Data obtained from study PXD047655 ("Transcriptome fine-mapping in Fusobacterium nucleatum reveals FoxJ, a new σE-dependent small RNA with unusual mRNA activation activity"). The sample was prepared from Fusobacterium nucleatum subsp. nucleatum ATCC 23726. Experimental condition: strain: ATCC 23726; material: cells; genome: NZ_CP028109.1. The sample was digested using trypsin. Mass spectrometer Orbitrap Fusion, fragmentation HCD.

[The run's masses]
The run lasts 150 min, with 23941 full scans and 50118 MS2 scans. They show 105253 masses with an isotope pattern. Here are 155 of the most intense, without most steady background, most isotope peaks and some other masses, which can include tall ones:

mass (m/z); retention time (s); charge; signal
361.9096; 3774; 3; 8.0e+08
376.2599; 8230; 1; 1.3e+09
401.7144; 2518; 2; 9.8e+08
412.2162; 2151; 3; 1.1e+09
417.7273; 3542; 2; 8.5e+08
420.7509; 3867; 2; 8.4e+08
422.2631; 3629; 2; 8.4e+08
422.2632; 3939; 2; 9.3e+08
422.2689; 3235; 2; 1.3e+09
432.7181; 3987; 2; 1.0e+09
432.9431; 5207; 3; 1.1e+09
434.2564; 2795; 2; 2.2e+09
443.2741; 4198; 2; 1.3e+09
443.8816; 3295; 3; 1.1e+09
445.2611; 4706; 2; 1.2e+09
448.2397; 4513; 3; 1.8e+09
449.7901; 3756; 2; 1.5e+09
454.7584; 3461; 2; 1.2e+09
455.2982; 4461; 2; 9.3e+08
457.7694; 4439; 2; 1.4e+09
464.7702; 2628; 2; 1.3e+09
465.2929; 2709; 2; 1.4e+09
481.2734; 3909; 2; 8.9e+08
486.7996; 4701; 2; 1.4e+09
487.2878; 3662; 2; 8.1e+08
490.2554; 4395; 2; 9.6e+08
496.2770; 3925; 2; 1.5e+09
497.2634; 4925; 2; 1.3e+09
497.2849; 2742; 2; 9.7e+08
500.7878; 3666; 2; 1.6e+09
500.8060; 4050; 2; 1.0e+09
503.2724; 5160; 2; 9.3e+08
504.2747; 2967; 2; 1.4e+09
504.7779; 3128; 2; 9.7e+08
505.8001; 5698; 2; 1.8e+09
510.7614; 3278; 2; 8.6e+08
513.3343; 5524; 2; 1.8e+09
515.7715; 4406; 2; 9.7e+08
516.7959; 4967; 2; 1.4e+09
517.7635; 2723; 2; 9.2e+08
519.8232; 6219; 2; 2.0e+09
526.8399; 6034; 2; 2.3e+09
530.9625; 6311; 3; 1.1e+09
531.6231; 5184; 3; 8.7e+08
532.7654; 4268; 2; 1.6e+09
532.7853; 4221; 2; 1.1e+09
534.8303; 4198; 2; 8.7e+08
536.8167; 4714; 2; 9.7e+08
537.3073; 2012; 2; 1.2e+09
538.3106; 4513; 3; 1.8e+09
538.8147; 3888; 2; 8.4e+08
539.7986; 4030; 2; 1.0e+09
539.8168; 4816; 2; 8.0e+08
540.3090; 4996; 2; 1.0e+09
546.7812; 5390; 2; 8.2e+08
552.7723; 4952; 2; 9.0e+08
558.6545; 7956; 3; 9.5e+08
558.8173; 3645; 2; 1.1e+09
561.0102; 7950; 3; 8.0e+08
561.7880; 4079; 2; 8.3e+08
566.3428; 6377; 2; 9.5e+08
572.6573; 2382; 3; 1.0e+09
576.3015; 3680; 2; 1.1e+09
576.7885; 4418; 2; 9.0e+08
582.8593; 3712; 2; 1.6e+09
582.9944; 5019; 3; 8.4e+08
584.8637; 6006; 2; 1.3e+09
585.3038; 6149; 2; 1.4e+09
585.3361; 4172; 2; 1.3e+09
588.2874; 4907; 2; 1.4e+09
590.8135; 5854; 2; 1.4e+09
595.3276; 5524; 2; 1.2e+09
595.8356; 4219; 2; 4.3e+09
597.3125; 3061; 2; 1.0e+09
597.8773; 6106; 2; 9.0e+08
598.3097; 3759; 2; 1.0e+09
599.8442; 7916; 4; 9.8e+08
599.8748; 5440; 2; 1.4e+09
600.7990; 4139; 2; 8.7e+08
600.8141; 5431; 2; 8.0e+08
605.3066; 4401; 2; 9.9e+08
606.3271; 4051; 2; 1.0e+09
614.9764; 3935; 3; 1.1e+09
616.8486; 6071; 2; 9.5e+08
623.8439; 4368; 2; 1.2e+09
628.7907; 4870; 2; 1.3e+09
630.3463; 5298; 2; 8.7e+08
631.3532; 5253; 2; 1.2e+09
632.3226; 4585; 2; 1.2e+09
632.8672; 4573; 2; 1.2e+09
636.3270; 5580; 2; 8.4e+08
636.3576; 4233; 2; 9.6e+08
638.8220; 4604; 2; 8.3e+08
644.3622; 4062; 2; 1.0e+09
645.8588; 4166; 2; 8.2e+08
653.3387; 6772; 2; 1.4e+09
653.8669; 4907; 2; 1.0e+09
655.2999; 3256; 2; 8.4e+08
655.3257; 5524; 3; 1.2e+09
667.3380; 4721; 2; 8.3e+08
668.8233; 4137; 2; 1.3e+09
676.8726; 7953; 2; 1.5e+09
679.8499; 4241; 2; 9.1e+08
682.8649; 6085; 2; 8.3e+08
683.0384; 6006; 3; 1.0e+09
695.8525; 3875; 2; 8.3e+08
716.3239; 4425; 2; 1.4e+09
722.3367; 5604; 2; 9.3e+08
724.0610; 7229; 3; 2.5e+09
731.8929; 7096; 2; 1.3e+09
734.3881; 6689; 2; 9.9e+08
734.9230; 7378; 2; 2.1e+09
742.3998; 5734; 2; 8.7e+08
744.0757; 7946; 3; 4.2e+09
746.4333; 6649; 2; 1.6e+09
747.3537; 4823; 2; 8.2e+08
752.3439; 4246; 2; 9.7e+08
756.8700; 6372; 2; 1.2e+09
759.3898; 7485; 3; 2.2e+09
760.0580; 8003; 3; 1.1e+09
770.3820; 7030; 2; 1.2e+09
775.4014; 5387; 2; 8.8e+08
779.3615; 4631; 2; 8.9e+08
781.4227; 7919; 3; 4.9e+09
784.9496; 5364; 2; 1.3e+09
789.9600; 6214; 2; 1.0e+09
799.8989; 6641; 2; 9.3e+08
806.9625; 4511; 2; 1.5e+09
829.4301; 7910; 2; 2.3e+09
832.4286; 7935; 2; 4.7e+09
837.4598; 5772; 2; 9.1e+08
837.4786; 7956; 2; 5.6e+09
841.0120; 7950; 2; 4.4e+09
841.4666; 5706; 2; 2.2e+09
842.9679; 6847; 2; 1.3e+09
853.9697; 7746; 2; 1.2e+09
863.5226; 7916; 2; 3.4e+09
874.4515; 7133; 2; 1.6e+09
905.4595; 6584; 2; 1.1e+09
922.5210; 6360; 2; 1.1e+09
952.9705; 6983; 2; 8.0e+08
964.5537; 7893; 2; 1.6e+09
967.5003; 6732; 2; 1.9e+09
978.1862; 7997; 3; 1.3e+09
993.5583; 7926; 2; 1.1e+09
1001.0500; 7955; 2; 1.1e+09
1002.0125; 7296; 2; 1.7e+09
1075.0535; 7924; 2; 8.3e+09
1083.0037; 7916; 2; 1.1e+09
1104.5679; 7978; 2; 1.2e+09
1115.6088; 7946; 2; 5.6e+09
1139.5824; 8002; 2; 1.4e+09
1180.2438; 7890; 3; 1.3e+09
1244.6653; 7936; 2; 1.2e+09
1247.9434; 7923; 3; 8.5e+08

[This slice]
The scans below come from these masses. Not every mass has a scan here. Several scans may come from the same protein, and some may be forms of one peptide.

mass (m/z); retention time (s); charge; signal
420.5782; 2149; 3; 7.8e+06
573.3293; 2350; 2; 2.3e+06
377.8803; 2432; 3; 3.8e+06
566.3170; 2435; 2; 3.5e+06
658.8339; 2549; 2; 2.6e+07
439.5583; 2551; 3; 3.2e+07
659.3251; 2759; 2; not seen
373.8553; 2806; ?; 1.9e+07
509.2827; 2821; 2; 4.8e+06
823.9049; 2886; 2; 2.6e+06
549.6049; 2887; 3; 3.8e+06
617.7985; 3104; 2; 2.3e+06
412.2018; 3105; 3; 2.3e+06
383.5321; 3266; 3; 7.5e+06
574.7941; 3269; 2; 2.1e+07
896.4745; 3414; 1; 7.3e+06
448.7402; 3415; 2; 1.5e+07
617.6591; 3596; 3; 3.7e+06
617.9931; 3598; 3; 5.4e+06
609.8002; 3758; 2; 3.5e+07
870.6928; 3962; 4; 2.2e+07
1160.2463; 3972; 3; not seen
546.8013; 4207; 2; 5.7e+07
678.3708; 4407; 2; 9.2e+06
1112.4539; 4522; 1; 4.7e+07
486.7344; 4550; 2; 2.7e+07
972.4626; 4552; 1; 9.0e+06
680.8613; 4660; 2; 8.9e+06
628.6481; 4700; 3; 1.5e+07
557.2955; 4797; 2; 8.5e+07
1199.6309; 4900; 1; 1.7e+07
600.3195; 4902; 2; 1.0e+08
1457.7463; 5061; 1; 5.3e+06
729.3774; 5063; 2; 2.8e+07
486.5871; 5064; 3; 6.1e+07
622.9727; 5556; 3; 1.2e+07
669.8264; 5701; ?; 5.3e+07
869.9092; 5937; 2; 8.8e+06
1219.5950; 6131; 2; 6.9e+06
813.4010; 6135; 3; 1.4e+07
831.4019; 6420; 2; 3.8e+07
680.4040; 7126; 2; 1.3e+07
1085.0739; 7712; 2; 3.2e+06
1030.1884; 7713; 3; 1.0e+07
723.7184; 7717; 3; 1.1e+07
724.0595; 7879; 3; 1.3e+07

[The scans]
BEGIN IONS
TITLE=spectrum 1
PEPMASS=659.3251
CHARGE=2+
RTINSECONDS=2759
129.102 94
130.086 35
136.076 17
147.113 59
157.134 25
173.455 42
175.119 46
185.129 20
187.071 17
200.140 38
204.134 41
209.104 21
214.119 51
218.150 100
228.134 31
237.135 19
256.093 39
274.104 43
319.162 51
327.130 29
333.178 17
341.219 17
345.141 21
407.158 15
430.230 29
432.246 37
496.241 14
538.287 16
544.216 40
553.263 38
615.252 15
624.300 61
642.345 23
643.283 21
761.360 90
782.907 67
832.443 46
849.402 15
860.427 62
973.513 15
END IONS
Match: AN[Deamidated]SAIVHAGYDAK (98%)
Assignments:
- y1, 147.113
- y2, 218.150
- y3, 333.178
- y4, 496.241
- y5, 553.263
- y6, 624.300
- y7, 761.360
- y8, 860.427
- y9, 973.513
- b2, 187.071
- b3, 274.104
- b4, 345.141
- y1-H2O, 129.102
- y1-NH3, 130.086
- y2-H2O, 200.140
- b3-H2O, 256.093
- b4-H2O, 327.130
- internal-AI-CO, 157.134
- internal-AI, 185.129
- internal-HA, 209.104
- internal-VH, 237.135
- internal-AGYD, 407.158
- immonium Y, 136.076

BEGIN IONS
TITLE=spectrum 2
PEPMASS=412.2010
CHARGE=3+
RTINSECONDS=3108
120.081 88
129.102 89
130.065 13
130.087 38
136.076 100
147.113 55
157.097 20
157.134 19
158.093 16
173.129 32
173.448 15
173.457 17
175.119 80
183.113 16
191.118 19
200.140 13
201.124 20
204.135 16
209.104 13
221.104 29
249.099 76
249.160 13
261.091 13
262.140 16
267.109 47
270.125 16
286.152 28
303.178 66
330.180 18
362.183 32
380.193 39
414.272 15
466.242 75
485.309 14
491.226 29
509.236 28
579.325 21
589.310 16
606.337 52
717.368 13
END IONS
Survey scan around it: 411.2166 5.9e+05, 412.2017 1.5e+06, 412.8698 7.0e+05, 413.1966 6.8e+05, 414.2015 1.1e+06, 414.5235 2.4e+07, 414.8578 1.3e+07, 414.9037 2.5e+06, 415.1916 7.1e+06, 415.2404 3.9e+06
Match: EHLEM[Oxidation]LYQR (99%)
Assignments:
- y1, 175.119
- y2, 303.178
- y3, 466.242
- y4, 579.325
- b2, 267.109
- b3, 380.193
- b4, 509.236
- y1-NH3, 158.093
- y2-NH3, 286.152
- b2-H2O, 249.099
- b3-H2O, 362.183
- b4-H2O, 491.226
- immonium Y, 136.076

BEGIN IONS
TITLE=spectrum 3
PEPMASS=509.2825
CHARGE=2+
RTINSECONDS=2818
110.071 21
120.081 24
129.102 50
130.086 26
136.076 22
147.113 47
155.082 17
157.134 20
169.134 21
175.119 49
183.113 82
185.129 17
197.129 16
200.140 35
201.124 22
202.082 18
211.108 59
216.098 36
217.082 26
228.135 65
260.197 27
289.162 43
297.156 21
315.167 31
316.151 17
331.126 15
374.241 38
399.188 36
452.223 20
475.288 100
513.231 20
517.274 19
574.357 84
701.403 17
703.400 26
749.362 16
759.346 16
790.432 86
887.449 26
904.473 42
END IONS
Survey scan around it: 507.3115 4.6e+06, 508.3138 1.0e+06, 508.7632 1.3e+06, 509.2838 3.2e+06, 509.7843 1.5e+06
Match: LNSEVTNIK (99%)
Assignments:
- y1, 147.113
- y2, 260.197
- y3, 374.241
- y4, 475.288
- y5, 574.357
- y6, 703.400
- y7, 790.432
- y8, 904.473
- b2, 228.135
- b3, 315.167
- y1-H2O, 129.102
- y1-NH3, 130.086
- y8-NH3, 887.449
- b2-NH3, 211.108
- b3-H2O, 297.156
- a2, 200.140
- internal-VT-H2O, 183.113
- internal-VT, 201.124
- internal-NS, 202.082
- internal-TN, 216.098
- internal-SE, 217.082
- internal-SEV, 316.151
- internal-NSE, 331.126

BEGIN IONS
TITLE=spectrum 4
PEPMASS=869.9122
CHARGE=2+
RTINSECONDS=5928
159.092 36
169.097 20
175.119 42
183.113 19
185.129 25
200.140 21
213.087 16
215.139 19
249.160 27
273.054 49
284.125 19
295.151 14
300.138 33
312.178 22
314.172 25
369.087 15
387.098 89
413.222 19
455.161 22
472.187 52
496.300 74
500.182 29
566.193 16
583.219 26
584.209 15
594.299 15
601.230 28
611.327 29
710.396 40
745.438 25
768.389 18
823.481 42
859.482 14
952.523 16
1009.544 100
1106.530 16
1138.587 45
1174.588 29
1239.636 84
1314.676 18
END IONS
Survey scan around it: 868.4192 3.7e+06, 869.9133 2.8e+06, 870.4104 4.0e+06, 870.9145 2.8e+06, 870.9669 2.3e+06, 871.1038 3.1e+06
Match: C[Pyro-carbamidomethyl]ENITEGEIVDAIHR (75%)
Assignments:
- y1, 175.119
- y2, 312.178
- y4, 496.300
- y5, 611.327
- y6, 710.396
- y7, 823.481
- y8, 952.523
- y9, 1009.544
- y10, 1138.587
- y11, 1239.636
- b2, 273.054
- b3, 387.098
- b4, 500.182
- b5, 601.230
- y2-NH3, 295.151
- y5-NH3, 594.299
- b3-H2O, 369.087
- b5-H2O, 583.219
- b5-NH3, 584.209
- a4, 472.187
- internal-AI, 185.129
- internal-IT, 215.139

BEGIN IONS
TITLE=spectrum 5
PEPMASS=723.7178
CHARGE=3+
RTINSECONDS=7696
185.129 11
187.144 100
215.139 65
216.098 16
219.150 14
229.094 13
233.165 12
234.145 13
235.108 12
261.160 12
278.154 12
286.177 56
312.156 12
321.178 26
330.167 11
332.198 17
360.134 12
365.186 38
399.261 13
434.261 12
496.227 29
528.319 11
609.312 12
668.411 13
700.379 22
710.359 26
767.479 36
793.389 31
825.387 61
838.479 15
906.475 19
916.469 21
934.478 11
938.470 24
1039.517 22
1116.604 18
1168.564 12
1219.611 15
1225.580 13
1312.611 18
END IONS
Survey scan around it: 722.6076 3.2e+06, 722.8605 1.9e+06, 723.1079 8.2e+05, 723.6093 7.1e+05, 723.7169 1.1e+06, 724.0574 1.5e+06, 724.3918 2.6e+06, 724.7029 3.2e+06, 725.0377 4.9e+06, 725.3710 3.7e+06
Match: KLINAAGVYADFINNMLSSK (90%)
Assignments:
- y2, 234.145
- y3, 321.178
- y4, 434.261
- y7, 793.389
- y8, 906.475
- y10, 1168.564
- b7, 668.411
- b8, 767.479
- b11, 1116.604
- b17-NH3^2, 916.469
- internal-NNM, 360.134

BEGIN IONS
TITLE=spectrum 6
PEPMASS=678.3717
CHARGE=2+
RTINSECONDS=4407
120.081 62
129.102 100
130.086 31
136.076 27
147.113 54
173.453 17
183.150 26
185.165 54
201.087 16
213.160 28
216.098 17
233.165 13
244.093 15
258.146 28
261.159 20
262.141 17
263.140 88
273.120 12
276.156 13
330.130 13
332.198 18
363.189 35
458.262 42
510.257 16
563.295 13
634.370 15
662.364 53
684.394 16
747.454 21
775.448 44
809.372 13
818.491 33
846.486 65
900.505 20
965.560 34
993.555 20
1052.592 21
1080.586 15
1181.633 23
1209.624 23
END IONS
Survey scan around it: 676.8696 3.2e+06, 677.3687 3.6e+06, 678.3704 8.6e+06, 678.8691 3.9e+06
Match: RVGSYVLAFSEK (99%)
Assignments:
- y1, 147.113
- y2, 276.156
- y3, 363.189
- y4, 510.257
- b5, 563.295
- b6, 662.364
- b7, 775.448
- b8, 846.486
- b9, 993.555
- b10, 1080.586
- b11, 1209.624
- y1-H2O, 129.102
- y1-NH3, 130.086
- y2-H2O, 258.146
- y11-H2O, 1181.633
- a6, 634.370
- a7, 747.454
- a8, 818.491
- a9, 965.560
- a10, 1052.592
- internal-VL-CO, 185.165
- internal-VL, 213.160
- internal-YV, 263.140
- internal-LAF, 332.198
- immonium F, 120.081
- immonium Y, 136.076

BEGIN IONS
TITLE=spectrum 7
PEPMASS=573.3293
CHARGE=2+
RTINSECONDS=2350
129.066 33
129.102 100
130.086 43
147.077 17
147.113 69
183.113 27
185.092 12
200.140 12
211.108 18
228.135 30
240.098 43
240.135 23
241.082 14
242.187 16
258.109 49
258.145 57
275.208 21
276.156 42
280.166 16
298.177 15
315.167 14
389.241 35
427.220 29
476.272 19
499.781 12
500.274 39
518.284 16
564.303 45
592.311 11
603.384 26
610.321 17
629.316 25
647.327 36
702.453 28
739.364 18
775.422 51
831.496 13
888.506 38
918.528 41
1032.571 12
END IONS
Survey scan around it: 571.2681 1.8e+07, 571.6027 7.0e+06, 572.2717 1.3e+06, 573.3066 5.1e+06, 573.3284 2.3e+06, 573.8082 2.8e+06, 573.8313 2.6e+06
Relative to scan 3, the neutral mass is about 128.09 Da heavier. The peaks in common include scan 3's b2, b3 and y1. Moved by the same mass: that scan's y4 to 603.384 (y5 here), y5 to 702.453 (y6 here), y6 to 831.496 (y7 here), y7 to 918.528 (y8 here), y8 to 1032.571 (y9 here).
Match: LNSEVTNIKK (99%)
Assignments:
- y1, 147.113
- y2, 275.208
- y5, 603.384
- y6, 702.453
- y7, 831.496
- y8, 918.528
- y9, 1032.571
- b2, 228.135
- b3, 315.167
- b9^2, 500.274
- y1-H2O, 129.102
- y1-NH3, 130.086
- b2-NH3, 211.108
- a2, 200.140
Likely interfering peptide: EQIKEEIEK (2+), giving b2 258.109, y2 276.156, y3 389.241, y4 518.284, y5 647.327, y6 775.422, y7 888.506

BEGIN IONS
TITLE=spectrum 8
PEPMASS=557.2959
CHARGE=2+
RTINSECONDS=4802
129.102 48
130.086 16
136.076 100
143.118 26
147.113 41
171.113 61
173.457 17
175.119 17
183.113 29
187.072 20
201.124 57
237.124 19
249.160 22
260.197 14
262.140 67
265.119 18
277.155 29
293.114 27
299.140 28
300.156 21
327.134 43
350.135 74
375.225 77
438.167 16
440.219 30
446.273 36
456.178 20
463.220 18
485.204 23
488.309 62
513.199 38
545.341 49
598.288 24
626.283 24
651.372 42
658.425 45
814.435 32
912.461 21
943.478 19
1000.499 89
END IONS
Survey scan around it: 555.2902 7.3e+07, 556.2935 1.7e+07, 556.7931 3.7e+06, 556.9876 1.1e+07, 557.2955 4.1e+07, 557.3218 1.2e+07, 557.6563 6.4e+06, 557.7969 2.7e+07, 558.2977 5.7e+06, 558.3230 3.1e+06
Match: IGEYYLLDK (99%)
Assignments:
- y1, 147.113
- y2, 262.140
- y3, 375.225
- y4, 488.309
- y5, 651.372
- y6, 814.435
- y7, 943.478
- y8, 1000.499
- b2, 171.113
- b3, 300.156
- b4, 463.220
- b5, 626.283
- y1-H2O, 129.102
- y1-NH3, 130.086
- a2, 143.118
- a5, 598.288
- internal-GE, 187.072
- internal-YL-CO, 249.160
- internal-EY-CO, 265.119
- internal-YL, 277.155
- internal-EY, 293.114
- internal-YY-CO, 299.140
- internal-YY, 327.134
- internal-GEY, 350.135
- internal-EYY-H2O, 438.167
- internal-YYL, 440.219
- internal-EYY, 456.178
- internal-GEYY, 513.199
- immonium Y, 136.076
Likely interfering peptide: LGGLKPDC[Carbamidomethyl]AVIVATVR (3+), giving y1 175.119, y4 446.273, y5 545.341, y6 658.425, b9 912.461

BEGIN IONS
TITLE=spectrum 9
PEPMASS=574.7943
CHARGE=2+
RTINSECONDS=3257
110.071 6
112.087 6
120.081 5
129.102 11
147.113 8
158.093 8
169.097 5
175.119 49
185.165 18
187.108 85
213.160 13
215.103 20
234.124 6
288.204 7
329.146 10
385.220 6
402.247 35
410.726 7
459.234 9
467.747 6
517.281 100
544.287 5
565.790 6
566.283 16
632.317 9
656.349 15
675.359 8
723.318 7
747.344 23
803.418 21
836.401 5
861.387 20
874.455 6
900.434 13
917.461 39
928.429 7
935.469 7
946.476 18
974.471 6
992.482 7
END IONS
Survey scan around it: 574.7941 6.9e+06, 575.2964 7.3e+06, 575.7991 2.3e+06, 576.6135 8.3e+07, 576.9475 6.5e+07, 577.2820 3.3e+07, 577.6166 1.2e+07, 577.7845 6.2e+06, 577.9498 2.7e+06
Match: DVNFRDNIR (99%)
Assignments:
- y1, 175.119
- y2, 288.204
- y3, 402.247
- y6^2, 410.726
- y7^2, 467.747
- b2, 215.103
- b3, 329.146
- b5, 632.317
- b6, 747.344
- b7, 861.387
- b8, 974.471
- y1-NH3, 158.093
- y3-NH3, 385.220
- y5-NH3, 656.349
- y6-NH3, 803.418
- y7-NH3, 917.461
- y7-NH3^2, 459.234
- a2, 187.108
- a8, 946.476
- prec-H2O^2, 565.790
- prec-NH3^2, 566.283
- immonium R-NH3, 112.087
- immonium F, 120.081

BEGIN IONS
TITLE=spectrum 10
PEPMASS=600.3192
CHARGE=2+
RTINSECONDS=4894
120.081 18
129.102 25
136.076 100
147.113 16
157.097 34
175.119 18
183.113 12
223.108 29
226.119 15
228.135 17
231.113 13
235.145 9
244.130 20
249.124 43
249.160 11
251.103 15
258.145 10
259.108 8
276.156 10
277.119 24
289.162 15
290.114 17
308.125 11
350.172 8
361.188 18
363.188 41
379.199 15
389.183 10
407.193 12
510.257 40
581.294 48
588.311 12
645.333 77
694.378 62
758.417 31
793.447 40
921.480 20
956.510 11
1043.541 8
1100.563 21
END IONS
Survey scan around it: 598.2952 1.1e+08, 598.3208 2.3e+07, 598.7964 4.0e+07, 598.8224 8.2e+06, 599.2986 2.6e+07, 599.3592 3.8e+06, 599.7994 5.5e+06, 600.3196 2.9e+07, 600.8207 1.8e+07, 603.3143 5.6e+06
Compared with scan 6, this peptide measures about 156.11 Da lighter. Shared peaks include scan 6's y1, y2, y3 and y4. Shifted by that mass: that scan's b5 to 407.193 (b4 here).
Match: VGSYVLAFSEK (99%)
Assignments:
- y1, 147.113
- y2, 276.156
- y3, 363.188
- y4, 510.257
- y5, 581.294
- y6, 694.378
- y7, 793.447
- y8, 956.510
- y9, 1043.541
- y10, 1100.563
- b2, 157.097
- b3, 244.130
- b4, 407.193
- y2-H2O, 258.145
- b3-H2O, 226.119
- b4-H2O, 389.183
- a2, 129.102
- a4, 379.199
- internal-SY-CO, 223.108
- internal-SY, 251.103
- internal-GSY-H2O, 290.114
- internal-GSY, 308.125
- internal-SYV, 350.172
- immonium F, 120.081
- immonium Y, 136.076
Likely interfering peptide: EFYLGGIENR (2+), giving y1 175.119, b2 277.119, y2 289.162, y5 588.311, y6 645.333, y7 758.417, y8 921.480

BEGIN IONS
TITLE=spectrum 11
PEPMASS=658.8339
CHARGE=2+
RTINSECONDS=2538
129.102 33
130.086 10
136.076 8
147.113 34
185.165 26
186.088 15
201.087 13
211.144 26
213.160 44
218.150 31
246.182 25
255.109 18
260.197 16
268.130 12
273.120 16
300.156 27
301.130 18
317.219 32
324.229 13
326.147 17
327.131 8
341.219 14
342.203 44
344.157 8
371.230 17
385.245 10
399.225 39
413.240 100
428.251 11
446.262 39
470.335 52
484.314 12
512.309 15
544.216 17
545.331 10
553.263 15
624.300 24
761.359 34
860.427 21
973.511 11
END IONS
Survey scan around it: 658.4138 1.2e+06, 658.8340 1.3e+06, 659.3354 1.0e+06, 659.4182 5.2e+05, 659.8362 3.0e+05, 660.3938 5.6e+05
Compared with scan 1, the neutral mass is about 0.98 Da lighter. Shared peaks include scan 1's y1, y2, y5, y6, y7, y8 and y9. Shifted by that mass: scan 1's b2 to 186.088, b3 to 273.120, b4 to 344.157.
Match: ANSAIVHAGYDAK (99%)
Assignments:
- y1, 147.113
- y2, 218.150
- y5, 553.263
- y6, 624.300
- y7, 761.359
- y8, 860.427
- y9, 973.511
- b2, 186.088
- b3, 273.120
- b4, 344.157
- y1-H2O, 129.102
- y1-NH3, 130.086
- b3-H2O, 255.109
- b4-H2O, 326.147
- b4-NH3, 327.131
- internal-SAIV, 371.230
- immonium Y, 136.076

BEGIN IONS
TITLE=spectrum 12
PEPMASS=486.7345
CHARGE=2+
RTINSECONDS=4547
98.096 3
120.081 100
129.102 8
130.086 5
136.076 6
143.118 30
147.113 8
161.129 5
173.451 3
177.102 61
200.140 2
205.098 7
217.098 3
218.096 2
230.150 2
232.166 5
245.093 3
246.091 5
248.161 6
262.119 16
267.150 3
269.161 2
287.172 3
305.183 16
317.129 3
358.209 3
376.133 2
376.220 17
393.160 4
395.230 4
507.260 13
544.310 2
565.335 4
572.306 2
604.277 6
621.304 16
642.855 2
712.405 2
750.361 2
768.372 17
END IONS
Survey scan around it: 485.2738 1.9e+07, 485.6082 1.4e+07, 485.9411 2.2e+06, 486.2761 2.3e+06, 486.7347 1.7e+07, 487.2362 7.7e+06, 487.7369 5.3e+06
Match: GFFNMAGTK (99%)
Assignments:
- y1, 147.113
- y2, 248.161
- y3, 305.183
- y4, 376.220
- y5, 507.260
- y6, 621.304
- y7, 768.372
- b2, 205.098
- y1-H2O, 129.102
- y1-NH3, 130.086
- y2-H2O, 230.150
- y3-H2O, 287.172
- y4-H2O, 358.209
- y6-NH3, 604.277
- y7-H2O, 750.361
- a2, 177.102
- internal-NM-CO, 218.096
- internal-NM, 246.091
- internal-FN, 262.119
- internal-NMA, 317.129
- internal-FNM, 393.160
- immonium F, 120.081

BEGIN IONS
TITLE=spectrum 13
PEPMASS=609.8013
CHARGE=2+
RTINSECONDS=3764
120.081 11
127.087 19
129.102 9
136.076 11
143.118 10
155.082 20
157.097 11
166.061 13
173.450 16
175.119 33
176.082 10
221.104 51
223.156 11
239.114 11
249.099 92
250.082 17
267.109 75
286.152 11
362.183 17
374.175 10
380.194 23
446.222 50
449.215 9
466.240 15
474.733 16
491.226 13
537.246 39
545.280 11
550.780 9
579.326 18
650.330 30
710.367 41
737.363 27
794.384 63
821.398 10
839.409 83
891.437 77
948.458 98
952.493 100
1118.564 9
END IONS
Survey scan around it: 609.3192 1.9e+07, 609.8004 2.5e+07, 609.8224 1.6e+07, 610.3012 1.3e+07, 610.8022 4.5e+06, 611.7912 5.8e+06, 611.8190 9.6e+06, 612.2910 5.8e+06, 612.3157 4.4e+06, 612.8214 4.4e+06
Relative to scan 2, the neutral mass is about 15.99 Da lighter. Recurring here: that scan's b2, b3, y1, y3 and y4.
Match: EHLEMLYQR (99%)
Assignments:
- y1, 175.119
- y3, 466.240
- y4, 579.326
- y5, 710.367
- y6, 839.409
- y7, 952.493
- y8^2, 545.280
- b2, 267.109
- b3, 380.194
- y2-NH3, 286.152
- y3-NH3, 449.215
- y6-H2O, 821.398
- b2-H2O, 249.099
- b3-H2O, 362.183
- b4-H2O, 491.226
- a2, 239.114
- internal-LEM, 374.175
- immonium Y, 136.076

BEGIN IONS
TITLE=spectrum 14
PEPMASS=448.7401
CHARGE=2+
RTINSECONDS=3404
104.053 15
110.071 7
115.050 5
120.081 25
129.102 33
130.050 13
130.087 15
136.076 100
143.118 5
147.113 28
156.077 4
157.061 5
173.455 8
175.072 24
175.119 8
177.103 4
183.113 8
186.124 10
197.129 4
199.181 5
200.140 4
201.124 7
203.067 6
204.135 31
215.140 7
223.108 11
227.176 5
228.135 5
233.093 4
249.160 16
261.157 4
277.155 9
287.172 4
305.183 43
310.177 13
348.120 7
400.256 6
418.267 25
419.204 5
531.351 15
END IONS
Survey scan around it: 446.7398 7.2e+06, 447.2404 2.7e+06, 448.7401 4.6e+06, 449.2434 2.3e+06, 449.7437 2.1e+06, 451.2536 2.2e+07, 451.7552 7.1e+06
Match: DSYILTGK (99%)
Assignments:
- y1, 147.113
- y2, 204.135
- y3, 305.183
- y4, 418.267
- y5, 531.351
- b2, 203.067
- y1-H2O, 129.102
- y1-NH3, 130.087
- y2-H2O, 186.124
- y3-H2O, 287.172
- y4-H2O, 400.256
- y4-NH3^2, 201.124
- b3-H2O, 348.120
- a2, 175.072
- internal-LT-H2O, 197.129
- internal-IL-CO, 199.181
- internal-LT, 215.140
- internal-IL, 227.176
- internal-YI-CO, 249.160
- internal-YI, 277.155
- immonium Y, 136.076

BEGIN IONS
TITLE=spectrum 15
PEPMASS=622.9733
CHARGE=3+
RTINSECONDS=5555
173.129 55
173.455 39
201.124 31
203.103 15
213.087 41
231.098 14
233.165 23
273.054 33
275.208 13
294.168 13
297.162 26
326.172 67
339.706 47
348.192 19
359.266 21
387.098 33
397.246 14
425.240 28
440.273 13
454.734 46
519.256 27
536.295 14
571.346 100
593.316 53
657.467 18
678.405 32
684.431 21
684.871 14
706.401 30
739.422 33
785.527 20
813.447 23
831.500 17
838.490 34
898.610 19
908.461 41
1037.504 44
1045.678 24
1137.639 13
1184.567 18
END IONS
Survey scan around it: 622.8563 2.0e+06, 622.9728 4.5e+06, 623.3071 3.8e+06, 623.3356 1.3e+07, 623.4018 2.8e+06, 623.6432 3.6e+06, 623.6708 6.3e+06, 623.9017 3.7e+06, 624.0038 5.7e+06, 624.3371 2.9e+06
Match: C[Pyro-carbamidomethyl]ENITEGEIVDAIHRK (40%)
Assignments:
- y3, 440.273
- y6, 739.422
- y7, 838.490
- y10, 1137.639
- b2, 273.054
- b3, 387.098

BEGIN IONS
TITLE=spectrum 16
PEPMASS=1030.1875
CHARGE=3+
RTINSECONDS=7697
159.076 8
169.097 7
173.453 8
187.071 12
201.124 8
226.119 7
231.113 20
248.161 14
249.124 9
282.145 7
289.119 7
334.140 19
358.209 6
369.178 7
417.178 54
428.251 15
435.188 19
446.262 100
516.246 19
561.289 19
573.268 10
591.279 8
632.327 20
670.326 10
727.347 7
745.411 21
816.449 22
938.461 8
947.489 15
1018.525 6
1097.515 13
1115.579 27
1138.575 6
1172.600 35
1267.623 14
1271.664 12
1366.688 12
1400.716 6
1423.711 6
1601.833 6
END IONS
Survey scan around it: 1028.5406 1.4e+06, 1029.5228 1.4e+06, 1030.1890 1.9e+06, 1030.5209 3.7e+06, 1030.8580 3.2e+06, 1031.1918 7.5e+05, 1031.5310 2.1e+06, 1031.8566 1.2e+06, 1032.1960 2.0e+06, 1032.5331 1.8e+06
Match: none found

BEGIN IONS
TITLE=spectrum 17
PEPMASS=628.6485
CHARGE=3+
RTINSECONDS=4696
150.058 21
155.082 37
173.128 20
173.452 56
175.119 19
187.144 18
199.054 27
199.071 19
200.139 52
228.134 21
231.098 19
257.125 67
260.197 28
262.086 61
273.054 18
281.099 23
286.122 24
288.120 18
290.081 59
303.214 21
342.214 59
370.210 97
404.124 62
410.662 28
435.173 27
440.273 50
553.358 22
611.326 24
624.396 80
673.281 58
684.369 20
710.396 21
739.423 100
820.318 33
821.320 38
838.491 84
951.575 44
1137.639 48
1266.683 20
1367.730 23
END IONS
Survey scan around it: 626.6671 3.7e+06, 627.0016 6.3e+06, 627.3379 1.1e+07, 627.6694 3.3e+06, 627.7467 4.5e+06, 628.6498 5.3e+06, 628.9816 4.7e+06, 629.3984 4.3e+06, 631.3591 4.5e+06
Match: C[Carbamidomethyl]ENITEGEIVDAIHRK (99%)
Assignments:
- y2, 303.214
- y3, 440.273
- y4, 553.358
- y5, 624.396
- y6, 739.423
- y7, 838.491
- y8, 951.575
- y10, 1137.639
- y11, 1266.683
- y12, 1367.730
- y12^2, 684.369
- b2, 290.081
- b3, 404.124
- a2, 262.086
- internal-NI-CO, 200.139
- internal-NI, 228.134
- internal-TE, 231.098
- internal-TEG, 288.120

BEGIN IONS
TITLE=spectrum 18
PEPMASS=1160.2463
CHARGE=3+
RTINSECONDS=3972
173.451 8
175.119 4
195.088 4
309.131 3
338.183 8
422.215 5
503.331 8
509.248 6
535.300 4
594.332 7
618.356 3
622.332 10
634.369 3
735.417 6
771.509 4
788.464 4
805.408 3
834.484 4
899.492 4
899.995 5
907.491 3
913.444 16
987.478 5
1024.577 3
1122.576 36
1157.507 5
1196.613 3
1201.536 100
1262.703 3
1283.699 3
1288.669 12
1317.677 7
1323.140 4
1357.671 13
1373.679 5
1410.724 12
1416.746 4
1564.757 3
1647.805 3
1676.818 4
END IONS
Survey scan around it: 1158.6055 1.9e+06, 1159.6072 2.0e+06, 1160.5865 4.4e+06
Match: TVHGNIIVGPTASDVENKDDVGNTQEGLDTVRK (90%)
Assignments:
- y4, 503.331
- y5, 618.356
- y7, 788.464
- y12, 1317.677
- y13, 1416.746
- y25^2, 1323.140
- b3, 338.183
- b5, 509.248
- b6, 622.332
- b7, 735.417
- b8, 834.484
- y8-H2O, 899.492

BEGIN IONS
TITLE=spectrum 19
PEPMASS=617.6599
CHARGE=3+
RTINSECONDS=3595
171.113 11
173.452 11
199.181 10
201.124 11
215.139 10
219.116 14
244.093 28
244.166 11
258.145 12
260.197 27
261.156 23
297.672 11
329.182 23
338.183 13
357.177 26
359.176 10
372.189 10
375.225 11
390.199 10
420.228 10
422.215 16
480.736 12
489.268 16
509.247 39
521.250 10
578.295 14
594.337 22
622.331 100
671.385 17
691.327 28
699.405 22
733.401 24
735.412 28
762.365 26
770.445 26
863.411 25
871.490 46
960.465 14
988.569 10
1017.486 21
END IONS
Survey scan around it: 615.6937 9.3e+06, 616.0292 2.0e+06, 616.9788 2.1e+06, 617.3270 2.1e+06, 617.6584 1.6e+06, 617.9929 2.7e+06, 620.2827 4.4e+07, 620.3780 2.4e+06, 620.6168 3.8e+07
Relative to scan 18, this peptide measures about 1627.76 Da lighter. Recurring here: scan 18's b3, b5, b6 and b7.
Match: TVHGNIIVGPTASDVENK (99%)
Assignments:
- y2, 261.156
- y3, 390.199
- y4, 489.268
- y6, 691.327
- y7, 762.365
- y8, 863.411
- y9, 960.465
- y9^2, 480.736
- y10, 1017.486
- b2, 201.124
- b3, 338.183
- b5, 509.247
- b6, 622.331
- b7, 735.412
- y3-H2O, 372.189
- a6, 594.337
- internal-EN, 244.093
- internal-PTAS, 357.177
- internal-HGNI, 422.215

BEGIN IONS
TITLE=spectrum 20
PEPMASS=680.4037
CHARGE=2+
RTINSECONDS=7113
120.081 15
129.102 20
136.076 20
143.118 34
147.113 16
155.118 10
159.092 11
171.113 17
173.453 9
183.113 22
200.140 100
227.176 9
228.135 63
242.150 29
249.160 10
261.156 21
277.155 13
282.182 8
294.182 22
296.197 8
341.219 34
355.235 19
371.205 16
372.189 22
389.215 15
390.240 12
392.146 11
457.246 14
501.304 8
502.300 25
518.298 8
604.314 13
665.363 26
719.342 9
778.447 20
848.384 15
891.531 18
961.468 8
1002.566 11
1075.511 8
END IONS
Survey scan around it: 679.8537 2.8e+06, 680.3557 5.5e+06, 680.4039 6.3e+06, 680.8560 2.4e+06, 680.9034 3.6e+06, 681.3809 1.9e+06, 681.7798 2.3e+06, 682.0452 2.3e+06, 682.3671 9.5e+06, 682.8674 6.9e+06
Match: NLLQLLYLQNK (99%)
Assignments:
- y1, 147.113
- y2, 261.156
- y3, 389.215
- y4, 502.300
- y5, 665.363
- y6, 778.447
- y7, 891.531
- b2, 228.135
- b3, 341.219
- y1-H2O, 129.102
- y3-H2O, 371.205
- y3-NH3, 372.189
- y8-NH3, 1002.566
- a2, 200.140
- internal-LL, 227.176
- internal-LQ, 242.150
- internal-LY-CO, 249.160
- internal-LY, 277.155
- internal-LLQ, 355.235
- internal-LLY, 390.240
- internal-QLLY, 518.298
- immonium Y, 136.076
Likely interfering peptide: GLLNIEDFYFK (2+), giving b2 171.113, y2 294.182, y3 457.246, y4 604.314, y5 719.342, y6 848.384, y7 961.468, y8 1075.511

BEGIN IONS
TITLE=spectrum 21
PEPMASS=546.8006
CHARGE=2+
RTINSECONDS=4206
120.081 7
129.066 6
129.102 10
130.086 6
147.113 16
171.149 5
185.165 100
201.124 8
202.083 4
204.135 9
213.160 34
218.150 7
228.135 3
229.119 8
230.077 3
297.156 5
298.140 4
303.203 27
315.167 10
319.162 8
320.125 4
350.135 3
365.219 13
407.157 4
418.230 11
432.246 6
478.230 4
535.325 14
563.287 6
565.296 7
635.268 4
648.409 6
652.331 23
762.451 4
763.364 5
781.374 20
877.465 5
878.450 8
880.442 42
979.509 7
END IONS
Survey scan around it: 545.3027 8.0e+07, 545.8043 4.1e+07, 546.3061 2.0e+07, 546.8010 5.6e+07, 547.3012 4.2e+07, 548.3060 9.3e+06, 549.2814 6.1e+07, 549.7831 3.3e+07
Match: IVVESFDGVK (99%)
Assignments:
- y1, 147.113
- y3, 303.203
- y4, 418.230
- y5, 565.296
- y6, 652.331
- y7, 781.374
- y8, 880.442
- y9, 979.509
- b2, 213.160
- y1-H2O, 129.102
- y1-NH3, 130.086
- y7-H2O, 763.364
- a2, 185.165
- internal-VE-CO, 201.124
- internal-VE, 229.119
- internal-FDG, 320.125
- internal-SFD, 350.135
- internal-SFDG, 407.157
- immonium F, 120.081

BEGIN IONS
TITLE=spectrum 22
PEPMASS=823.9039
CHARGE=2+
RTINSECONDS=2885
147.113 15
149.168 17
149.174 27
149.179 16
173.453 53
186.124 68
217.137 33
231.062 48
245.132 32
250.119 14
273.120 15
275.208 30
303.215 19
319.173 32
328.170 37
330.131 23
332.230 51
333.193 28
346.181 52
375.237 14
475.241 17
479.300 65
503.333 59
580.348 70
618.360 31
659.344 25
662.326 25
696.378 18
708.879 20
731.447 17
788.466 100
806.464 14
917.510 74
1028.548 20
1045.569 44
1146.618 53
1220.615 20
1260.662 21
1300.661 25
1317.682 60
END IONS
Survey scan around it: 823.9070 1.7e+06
Against scan 18, this peptide measures about 1831.92 Da lighter. Shared peaks include that scan's y4, y5, y7 and y12.
Match: DDVGNTQEGLDTVRK (99%)
Assignments:
- y1, 147.113
- y2, 303.215
- y4, 503.333
- y5, 618.360
- y6, 731.447
- y7, 788.466
- y8, 917.510
- y9, 1045.569
- y10, 1146.618
- y11, 1260.662
- y12, 1317.682
- y12^2, 659.344
- y13^2, 708.879
- b2, 231.062
- b3, 330.131
- y9-NH3, 1028.548
- y12-NH3, 1300.661
- internal-GNT, 273.120

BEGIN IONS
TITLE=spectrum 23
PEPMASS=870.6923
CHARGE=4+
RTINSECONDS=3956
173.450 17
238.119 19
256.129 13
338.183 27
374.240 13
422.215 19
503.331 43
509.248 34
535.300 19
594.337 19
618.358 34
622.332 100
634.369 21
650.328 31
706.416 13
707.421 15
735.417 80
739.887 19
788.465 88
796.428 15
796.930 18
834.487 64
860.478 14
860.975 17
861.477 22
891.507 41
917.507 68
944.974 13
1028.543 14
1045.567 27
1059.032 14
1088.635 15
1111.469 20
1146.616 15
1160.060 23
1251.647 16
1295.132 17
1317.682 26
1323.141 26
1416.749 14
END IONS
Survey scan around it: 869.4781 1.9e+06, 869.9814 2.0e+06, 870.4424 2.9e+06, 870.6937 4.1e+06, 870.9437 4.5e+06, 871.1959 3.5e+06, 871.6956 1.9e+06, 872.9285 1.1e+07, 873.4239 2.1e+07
Match: TVHGNIIVGPTASDVENKDDVGNTQEGLDTVRK as its M+1 isotope (90%)
Assignments:
- y4, 503.331
- y5, 618.358
- y7, 788.465
- y8, 917.507
- y9, 1045.567
- y10, 1146.616
- y12, 1317.682
- y13, 1416.749
- y17^2, 944.974
- y19^2, 1059.032
- y21^2, 1160.060
- y25^2, 1323.141
- b3, 338.183
- b5, 509.248
- b6, 622.332
- b7, 735.417
- b8, 834.487
- b9, 891.507
- y9-NH3, 1028.543
- a6, 594.337
- a7, 707.421
- internal-GPT-H2O, 238.119
- internal-GPT, 256.129
- internal-HGNI, 422.215

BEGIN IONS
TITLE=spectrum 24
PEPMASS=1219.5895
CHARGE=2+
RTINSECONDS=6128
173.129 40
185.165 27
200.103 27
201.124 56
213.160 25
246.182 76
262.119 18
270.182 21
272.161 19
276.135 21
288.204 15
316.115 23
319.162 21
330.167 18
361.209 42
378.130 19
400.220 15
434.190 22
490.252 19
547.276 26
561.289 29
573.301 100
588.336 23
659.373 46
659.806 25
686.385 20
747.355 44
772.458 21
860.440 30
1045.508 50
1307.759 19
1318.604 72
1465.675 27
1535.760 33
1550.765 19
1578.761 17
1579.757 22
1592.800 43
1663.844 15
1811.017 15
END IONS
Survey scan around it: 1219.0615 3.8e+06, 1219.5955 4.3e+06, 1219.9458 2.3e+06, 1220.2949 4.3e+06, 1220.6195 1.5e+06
Match: NFAGLRAEADTGDFILGEAEDVK (90%)
Assignments:
- y2, 246.182
- y3, 361.209
- y4, 490.252
- y5, 561.289
- y7, 747.355
- y8, 860.440
- y15, 1579.757
- b2, 262.119
- b10, 1045.508
- b13, 1318.604
- b13^2, 659.806
- b14, 1465.675
- b15, 1578.761
- a15, 1550.765
- internal-FAG, 276.135
- internal-EAD, 316.115
Likely interfering peptide: IVGFTSTDGYDFEASEAVIDGDK (2+), giving b2 213.160, b3 270.182, y3 319.162, y4 434.190, y5 547.276

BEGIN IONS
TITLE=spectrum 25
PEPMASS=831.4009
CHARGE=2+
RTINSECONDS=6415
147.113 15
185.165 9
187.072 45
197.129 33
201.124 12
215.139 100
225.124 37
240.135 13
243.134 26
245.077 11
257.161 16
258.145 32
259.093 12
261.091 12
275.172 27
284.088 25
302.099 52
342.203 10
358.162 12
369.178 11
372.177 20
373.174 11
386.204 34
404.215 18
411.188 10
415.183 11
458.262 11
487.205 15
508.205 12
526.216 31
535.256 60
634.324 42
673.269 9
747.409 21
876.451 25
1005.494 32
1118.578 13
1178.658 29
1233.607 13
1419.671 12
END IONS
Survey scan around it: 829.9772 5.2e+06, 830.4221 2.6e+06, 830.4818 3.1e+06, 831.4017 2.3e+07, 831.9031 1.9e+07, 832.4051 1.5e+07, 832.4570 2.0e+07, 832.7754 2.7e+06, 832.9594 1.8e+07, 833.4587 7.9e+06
Match: ELGEDLEEIVMEQK (99%)
Assignments:
- y1, 147.113
- y2, 275.172
- y3, 404.215
- y4, 535.256
- y5, 634.324
- y6, 747.409
- y7, 876.451
- y8, 1005.494
- y9, 1118.578
- y10, 1233.607
- y12, 1419.671
- b2, 243.134
- y2-H2O, 257.161
- y2-NH3, 258.145
- y3-H2O, 386.204
- b2-H2O, 225.124
- b4-H2O, 411.188
- b5-H2O, 526.216
- a2, 215.139
- internal-GE, 187.072
- internal-ED, 245.077
- internal-EE, 259.093
- internal-ME, 261.091
- internal-GED-H2O, 284.088
- internal-GED, 302.099
- internal-EIV, 342.203
- internal-EDL, 358.162
- internal-LEE, 372.177
- internal-LGED, 415.183
- internal-EDLE, 487.205

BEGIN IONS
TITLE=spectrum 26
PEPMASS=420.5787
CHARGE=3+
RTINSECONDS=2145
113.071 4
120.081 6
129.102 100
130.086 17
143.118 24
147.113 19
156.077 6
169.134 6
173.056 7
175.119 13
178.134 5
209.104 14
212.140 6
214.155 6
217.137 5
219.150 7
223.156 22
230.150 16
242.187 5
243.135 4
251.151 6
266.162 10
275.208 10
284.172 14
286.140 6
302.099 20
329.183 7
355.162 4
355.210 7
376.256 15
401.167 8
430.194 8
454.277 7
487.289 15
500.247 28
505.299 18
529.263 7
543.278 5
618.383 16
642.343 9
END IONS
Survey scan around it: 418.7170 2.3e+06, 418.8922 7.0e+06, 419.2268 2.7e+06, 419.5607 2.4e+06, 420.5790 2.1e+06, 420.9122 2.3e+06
Match: LKN[Deamidated]GEVIETKK (95%)
Assignments:
- y1, 147.113
- y2, 275.208
- y3, 376.256
- y4, 505.299
- y5, 618.383
- b2, 242.187
- b5, 543.278
- b6, 642.343
- y1-H2O, 129.102
- y1-NH3, 130.086
- y4-H2O, 487.289
- internal-GEV, 286.140
- internal-N[Deamidated]GE, 302.099
- internal-N[Deamidated]GEV, 401.167
- internal-KN[Deamidated]GE, 430.194

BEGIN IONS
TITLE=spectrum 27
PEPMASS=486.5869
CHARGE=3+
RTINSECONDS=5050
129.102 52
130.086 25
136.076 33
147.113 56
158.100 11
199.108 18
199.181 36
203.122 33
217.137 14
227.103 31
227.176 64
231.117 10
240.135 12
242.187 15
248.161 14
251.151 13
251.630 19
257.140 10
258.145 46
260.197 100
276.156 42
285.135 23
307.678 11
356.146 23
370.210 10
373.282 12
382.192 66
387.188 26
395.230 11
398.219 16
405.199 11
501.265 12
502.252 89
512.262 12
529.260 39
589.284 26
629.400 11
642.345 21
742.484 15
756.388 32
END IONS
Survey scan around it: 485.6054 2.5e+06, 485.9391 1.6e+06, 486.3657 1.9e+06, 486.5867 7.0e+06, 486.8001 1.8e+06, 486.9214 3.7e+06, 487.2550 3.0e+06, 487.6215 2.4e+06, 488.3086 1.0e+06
Match: MIHFINLSPEEK (99%)
Assignments:
- y1, 147.113
- y2, 276.156
- y3, 405.199
- y4, 502.252
- y4^2, 251.630
- y5, 589.284
- b3, 382.192
- b4, 529.260
- b5, 642.345
- b6, 756.388
- y1-H2O, 129.102
- y1-NH3, 130.086
- y2-H2O, 258.145
- y3-H2O, 387.188
- a2, 217.137
- a4, 501.265
- internal-PE-CO, 199.108
- internal-PE, 227.103
- internal-IH, 251.151
- internal-HF-CO, 257.140
- internal-HF, 285.135
- internal-PEE, 356.146
- internal-IHF, 398.219
- internal-HFIN, 512.262

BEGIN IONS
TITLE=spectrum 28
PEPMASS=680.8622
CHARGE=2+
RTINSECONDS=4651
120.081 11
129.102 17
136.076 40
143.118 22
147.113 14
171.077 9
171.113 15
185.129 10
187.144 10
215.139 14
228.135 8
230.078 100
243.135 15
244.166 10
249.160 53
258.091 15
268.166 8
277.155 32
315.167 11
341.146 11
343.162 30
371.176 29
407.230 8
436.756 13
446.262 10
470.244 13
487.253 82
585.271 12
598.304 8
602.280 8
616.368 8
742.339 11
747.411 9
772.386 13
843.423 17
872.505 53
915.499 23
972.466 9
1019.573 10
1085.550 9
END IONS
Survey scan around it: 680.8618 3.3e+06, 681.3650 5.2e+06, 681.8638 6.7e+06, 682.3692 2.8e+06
Match: GLTSSPAMAVDLAK (90%)
Assignments:
- y1, 147.113
- y4, 446.262
- y6, 616.368
- y7, 747.411
- y9, 915.499
- b2, 171.113
- y1-H2O, 129.102
- a2, 143.118
- a3, 244.166

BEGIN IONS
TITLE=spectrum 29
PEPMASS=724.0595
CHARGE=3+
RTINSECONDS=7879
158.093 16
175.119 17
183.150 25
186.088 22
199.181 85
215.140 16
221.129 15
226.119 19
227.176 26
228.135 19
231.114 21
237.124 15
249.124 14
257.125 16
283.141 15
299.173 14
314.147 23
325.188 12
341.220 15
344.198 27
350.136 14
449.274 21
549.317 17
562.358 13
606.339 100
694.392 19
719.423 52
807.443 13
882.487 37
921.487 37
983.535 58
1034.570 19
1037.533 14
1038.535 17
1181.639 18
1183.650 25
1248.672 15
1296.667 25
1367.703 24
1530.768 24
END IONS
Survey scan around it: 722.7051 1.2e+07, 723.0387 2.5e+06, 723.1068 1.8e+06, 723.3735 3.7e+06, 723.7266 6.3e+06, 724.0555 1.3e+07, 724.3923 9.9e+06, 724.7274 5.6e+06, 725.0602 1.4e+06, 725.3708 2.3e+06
Match: LINAAGVYADFINNMLSSKK as its M+1 isotope (90%)
Assignments:
- y4, 449.274
- y5, 562.358
- y7, 807.443
- y8, 921.487
- y9, 1034.570
- y10, 1181.639
- y11, 1296.667
- y12, 1367.703
- y13, 1530.768
- b2, 227.176
- b3, 341.220
- b12, 1248.672
- a2, 199.181
- internal-AGV, 228.135
- internal-NAA, 257.125
- internal-INA, 299.173
- internal-NAAG, 314.147
- internal-YAD, 350.136

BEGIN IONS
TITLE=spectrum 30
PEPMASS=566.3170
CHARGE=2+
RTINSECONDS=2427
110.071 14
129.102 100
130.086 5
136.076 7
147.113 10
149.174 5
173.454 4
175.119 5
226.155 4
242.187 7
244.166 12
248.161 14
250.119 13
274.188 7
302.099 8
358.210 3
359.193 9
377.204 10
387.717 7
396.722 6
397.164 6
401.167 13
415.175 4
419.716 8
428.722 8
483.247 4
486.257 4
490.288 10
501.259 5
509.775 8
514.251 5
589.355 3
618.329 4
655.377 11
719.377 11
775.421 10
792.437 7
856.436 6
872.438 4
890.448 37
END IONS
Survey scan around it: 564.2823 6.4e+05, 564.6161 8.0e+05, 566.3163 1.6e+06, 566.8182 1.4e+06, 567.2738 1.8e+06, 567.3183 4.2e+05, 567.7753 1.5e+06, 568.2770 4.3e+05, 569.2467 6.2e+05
Against scan 26, this peptide measures about 128.09 Da lighter. Recurring here: that scan's b2 and y1. Shifted by that mass: that scan's y3 to 248.161 (y2 here), y4 to 377.204 (y3 here), y5 to 490.288 (y4 here).
Match: LKN[Deamidated]GEVIETK (99%)
Assignments:
- y1, 147.113
- y2, 248.161
- y3, 377.204
- y4, 490.288
- y5, 589.355
- y7, 775.421
- y8, 890.448
- y9^2, 509.775
- b2, 242.187
- y1-H2O, 129.102
- y1-NH3, 130.086
- y3-H2O, 359.193
- y8-H2O, 872.438
- y9-NH3^2, 501.259
- internal-N[Deamidated]GE, 302.099
- internal-N[Deamidated]GEV, 401.167

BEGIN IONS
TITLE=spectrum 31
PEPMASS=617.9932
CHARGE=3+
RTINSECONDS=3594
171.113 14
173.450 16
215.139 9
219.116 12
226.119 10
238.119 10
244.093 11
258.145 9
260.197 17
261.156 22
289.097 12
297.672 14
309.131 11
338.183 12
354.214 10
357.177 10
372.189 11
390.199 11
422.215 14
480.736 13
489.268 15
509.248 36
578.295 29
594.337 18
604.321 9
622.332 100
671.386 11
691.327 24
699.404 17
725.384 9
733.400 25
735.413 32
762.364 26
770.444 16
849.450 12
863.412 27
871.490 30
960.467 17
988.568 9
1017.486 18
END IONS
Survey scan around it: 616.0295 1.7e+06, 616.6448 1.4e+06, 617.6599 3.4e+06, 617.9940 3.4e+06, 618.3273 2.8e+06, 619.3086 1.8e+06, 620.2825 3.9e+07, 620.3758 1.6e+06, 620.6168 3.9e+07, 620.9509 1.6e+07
Match: TVHGNIIVGPTASDVENK as its M+1 isotope (99%)
Assignments:
- y2, 261.156
- y3, 390.199
- y4, 489.268
- y6, 691.327
- y7, 762.364
- y8, 863.412
- y9, 960.467
- y9^2, 480.736
- y10, 1017.486
- b3, 338.183
- b5, 509.248
- b6, 622.332
- b7, 735.413
- b10, 988.568
- y3-H2O, 372.189
- b6-H2O, 604.321
- a6, 594.337
- internal-EN, 244.093
- internal-HGN, 309.131
- internal-PTAS, 357.177
- internal-HGNI, 422.215

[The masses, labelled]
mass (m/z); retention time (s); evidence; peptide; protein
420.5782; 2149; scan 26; LKN[Deamidated]GEVIETKK; glpO
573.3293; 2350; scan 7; LNSEVTNIKK; glpO
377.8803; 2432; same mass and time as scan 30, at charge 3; LKN[Deamidated]GEVIETK; glpO
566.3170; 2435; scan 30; LKN[Deamidated]GEVIETK; glpO
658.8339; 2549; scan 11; ANSAIVHAGYDAK; glpO
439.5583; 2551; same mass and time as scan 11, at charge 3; ANSAIVHAGYDAK; glpO
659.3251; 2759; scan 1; AN[Deamidated]SAIVHAGYDAK; glpO
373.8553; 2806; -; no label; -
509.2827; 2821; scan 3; LNSEVTNIK; glpO
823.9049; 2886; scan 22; DDVGNTQEGLDTVRK; glpO
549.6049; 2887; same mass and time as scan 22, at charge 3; DDVGNTQEGLDTVRK; glpO
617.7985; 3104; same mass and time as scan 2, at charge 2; EHLEM[Oxidation]LYQR; glpO
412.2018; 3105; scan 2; EHLEM[Oxidation]LYQR; glpO
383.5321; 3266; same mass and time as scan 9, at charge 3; DVNFRDNIR; glpO
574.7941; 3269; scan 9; DVNFRDNIR; glpO
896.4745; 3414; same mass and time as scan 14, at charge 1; DSYILTGK; glpO
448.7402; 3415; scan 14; DSYILTGK; glpO
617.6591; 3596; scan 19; TVHGNIIVGPTASDVENK; glpO
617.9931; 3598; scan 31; TVHGNIIVGPTASDVENK as its M+1 isotope; glpO
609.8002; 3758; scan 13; EHLEMLYQR; glpO
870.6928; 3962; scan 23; TVHGNIIVGPTASDVENKDDVGNTQEGLDTVRK as its M+1 isotope; glpO
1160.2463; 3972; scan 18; TVHGNIIVGPTASDVENKDDVGNTQEGLDTVRK; glpO
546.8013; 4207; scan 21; IVVESFDGVK; glpO
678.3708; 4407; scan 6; RVGSYVLAFSEK; glpO
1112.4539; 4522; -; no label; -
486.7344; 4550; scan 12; GFFNMAGTK; glpO
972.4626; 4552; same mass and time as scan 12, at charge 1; GFFNMAGTK; glpO
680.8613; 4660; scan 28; GLTSSPAMAVDLAK; glpO
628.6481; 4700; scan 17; C[Carbamidomethyl]ENITEGEIVDAIHRK; glpO
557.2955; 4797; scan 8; IGEYYLLDK; glpO
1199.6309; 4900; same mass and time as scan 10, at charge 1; VGSYVLAFSEK; glpO
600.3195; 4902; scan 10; VGSYVLAFSEK; glpO
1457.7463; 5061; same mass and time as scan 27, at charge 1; MIHFINLSPEEK; glpO
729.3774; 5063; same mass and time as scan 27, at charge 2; MIHFINLSPEEK; glpO
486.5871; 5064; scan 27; MIHFINLSPEEK; glpO
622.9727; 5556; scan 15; C[Pyro-carbamidomethyl]ENITEGEIVDAIHRK (only a guess); glpO, if the peptide is right
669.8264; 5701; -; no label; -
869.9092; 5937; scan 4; C[Pyro-carbamidomethyl]ENITEGEIVDAIHR (uncertain); glpO, if the peptide is right
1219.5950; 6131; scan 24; NFAGLRAEADTGDFILGEAEDVK; glpO
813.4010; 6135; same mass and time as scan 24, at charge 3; NFAGLRAEADTGDFILGEAEDVK; glpO
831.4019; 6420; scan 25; ELGEDLEEIVMEQK; glpO
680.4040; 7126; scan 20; NLLQLLYLQNK; Tetratricopeptide repeat protein (D5RBD8)
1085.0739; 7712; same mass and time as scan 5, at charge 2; KLINAAGVYADFINNMLSSK; glpO
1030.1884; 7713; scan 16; no label; -
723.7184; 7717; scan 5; KLINAAGVYADFINNMLSSK; glpO
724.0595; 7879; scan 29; LINAAGVYADFINNMLSSKK as its M+1 isotope; glpO

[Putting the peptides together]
- Scans 1, 2, 3, 5, 6, 7, 8, 9, 10, 11, 12, 13, 14, 17, 18, 19, 21, 22, 23, 24, 25, 26, 27, 28, 29, 30 and 31: 23 peptides of FAD dependent oxidoreductase (glpO, D5RC44). These scans cover residues 65-77, 106-117, 120-128, 190-199, 208-238, 245-253, 279-311, 319-359, 362-385, 396-407, 424-439 and 475-496 of its 498 residues. Scans 4 and 15 may belong here too.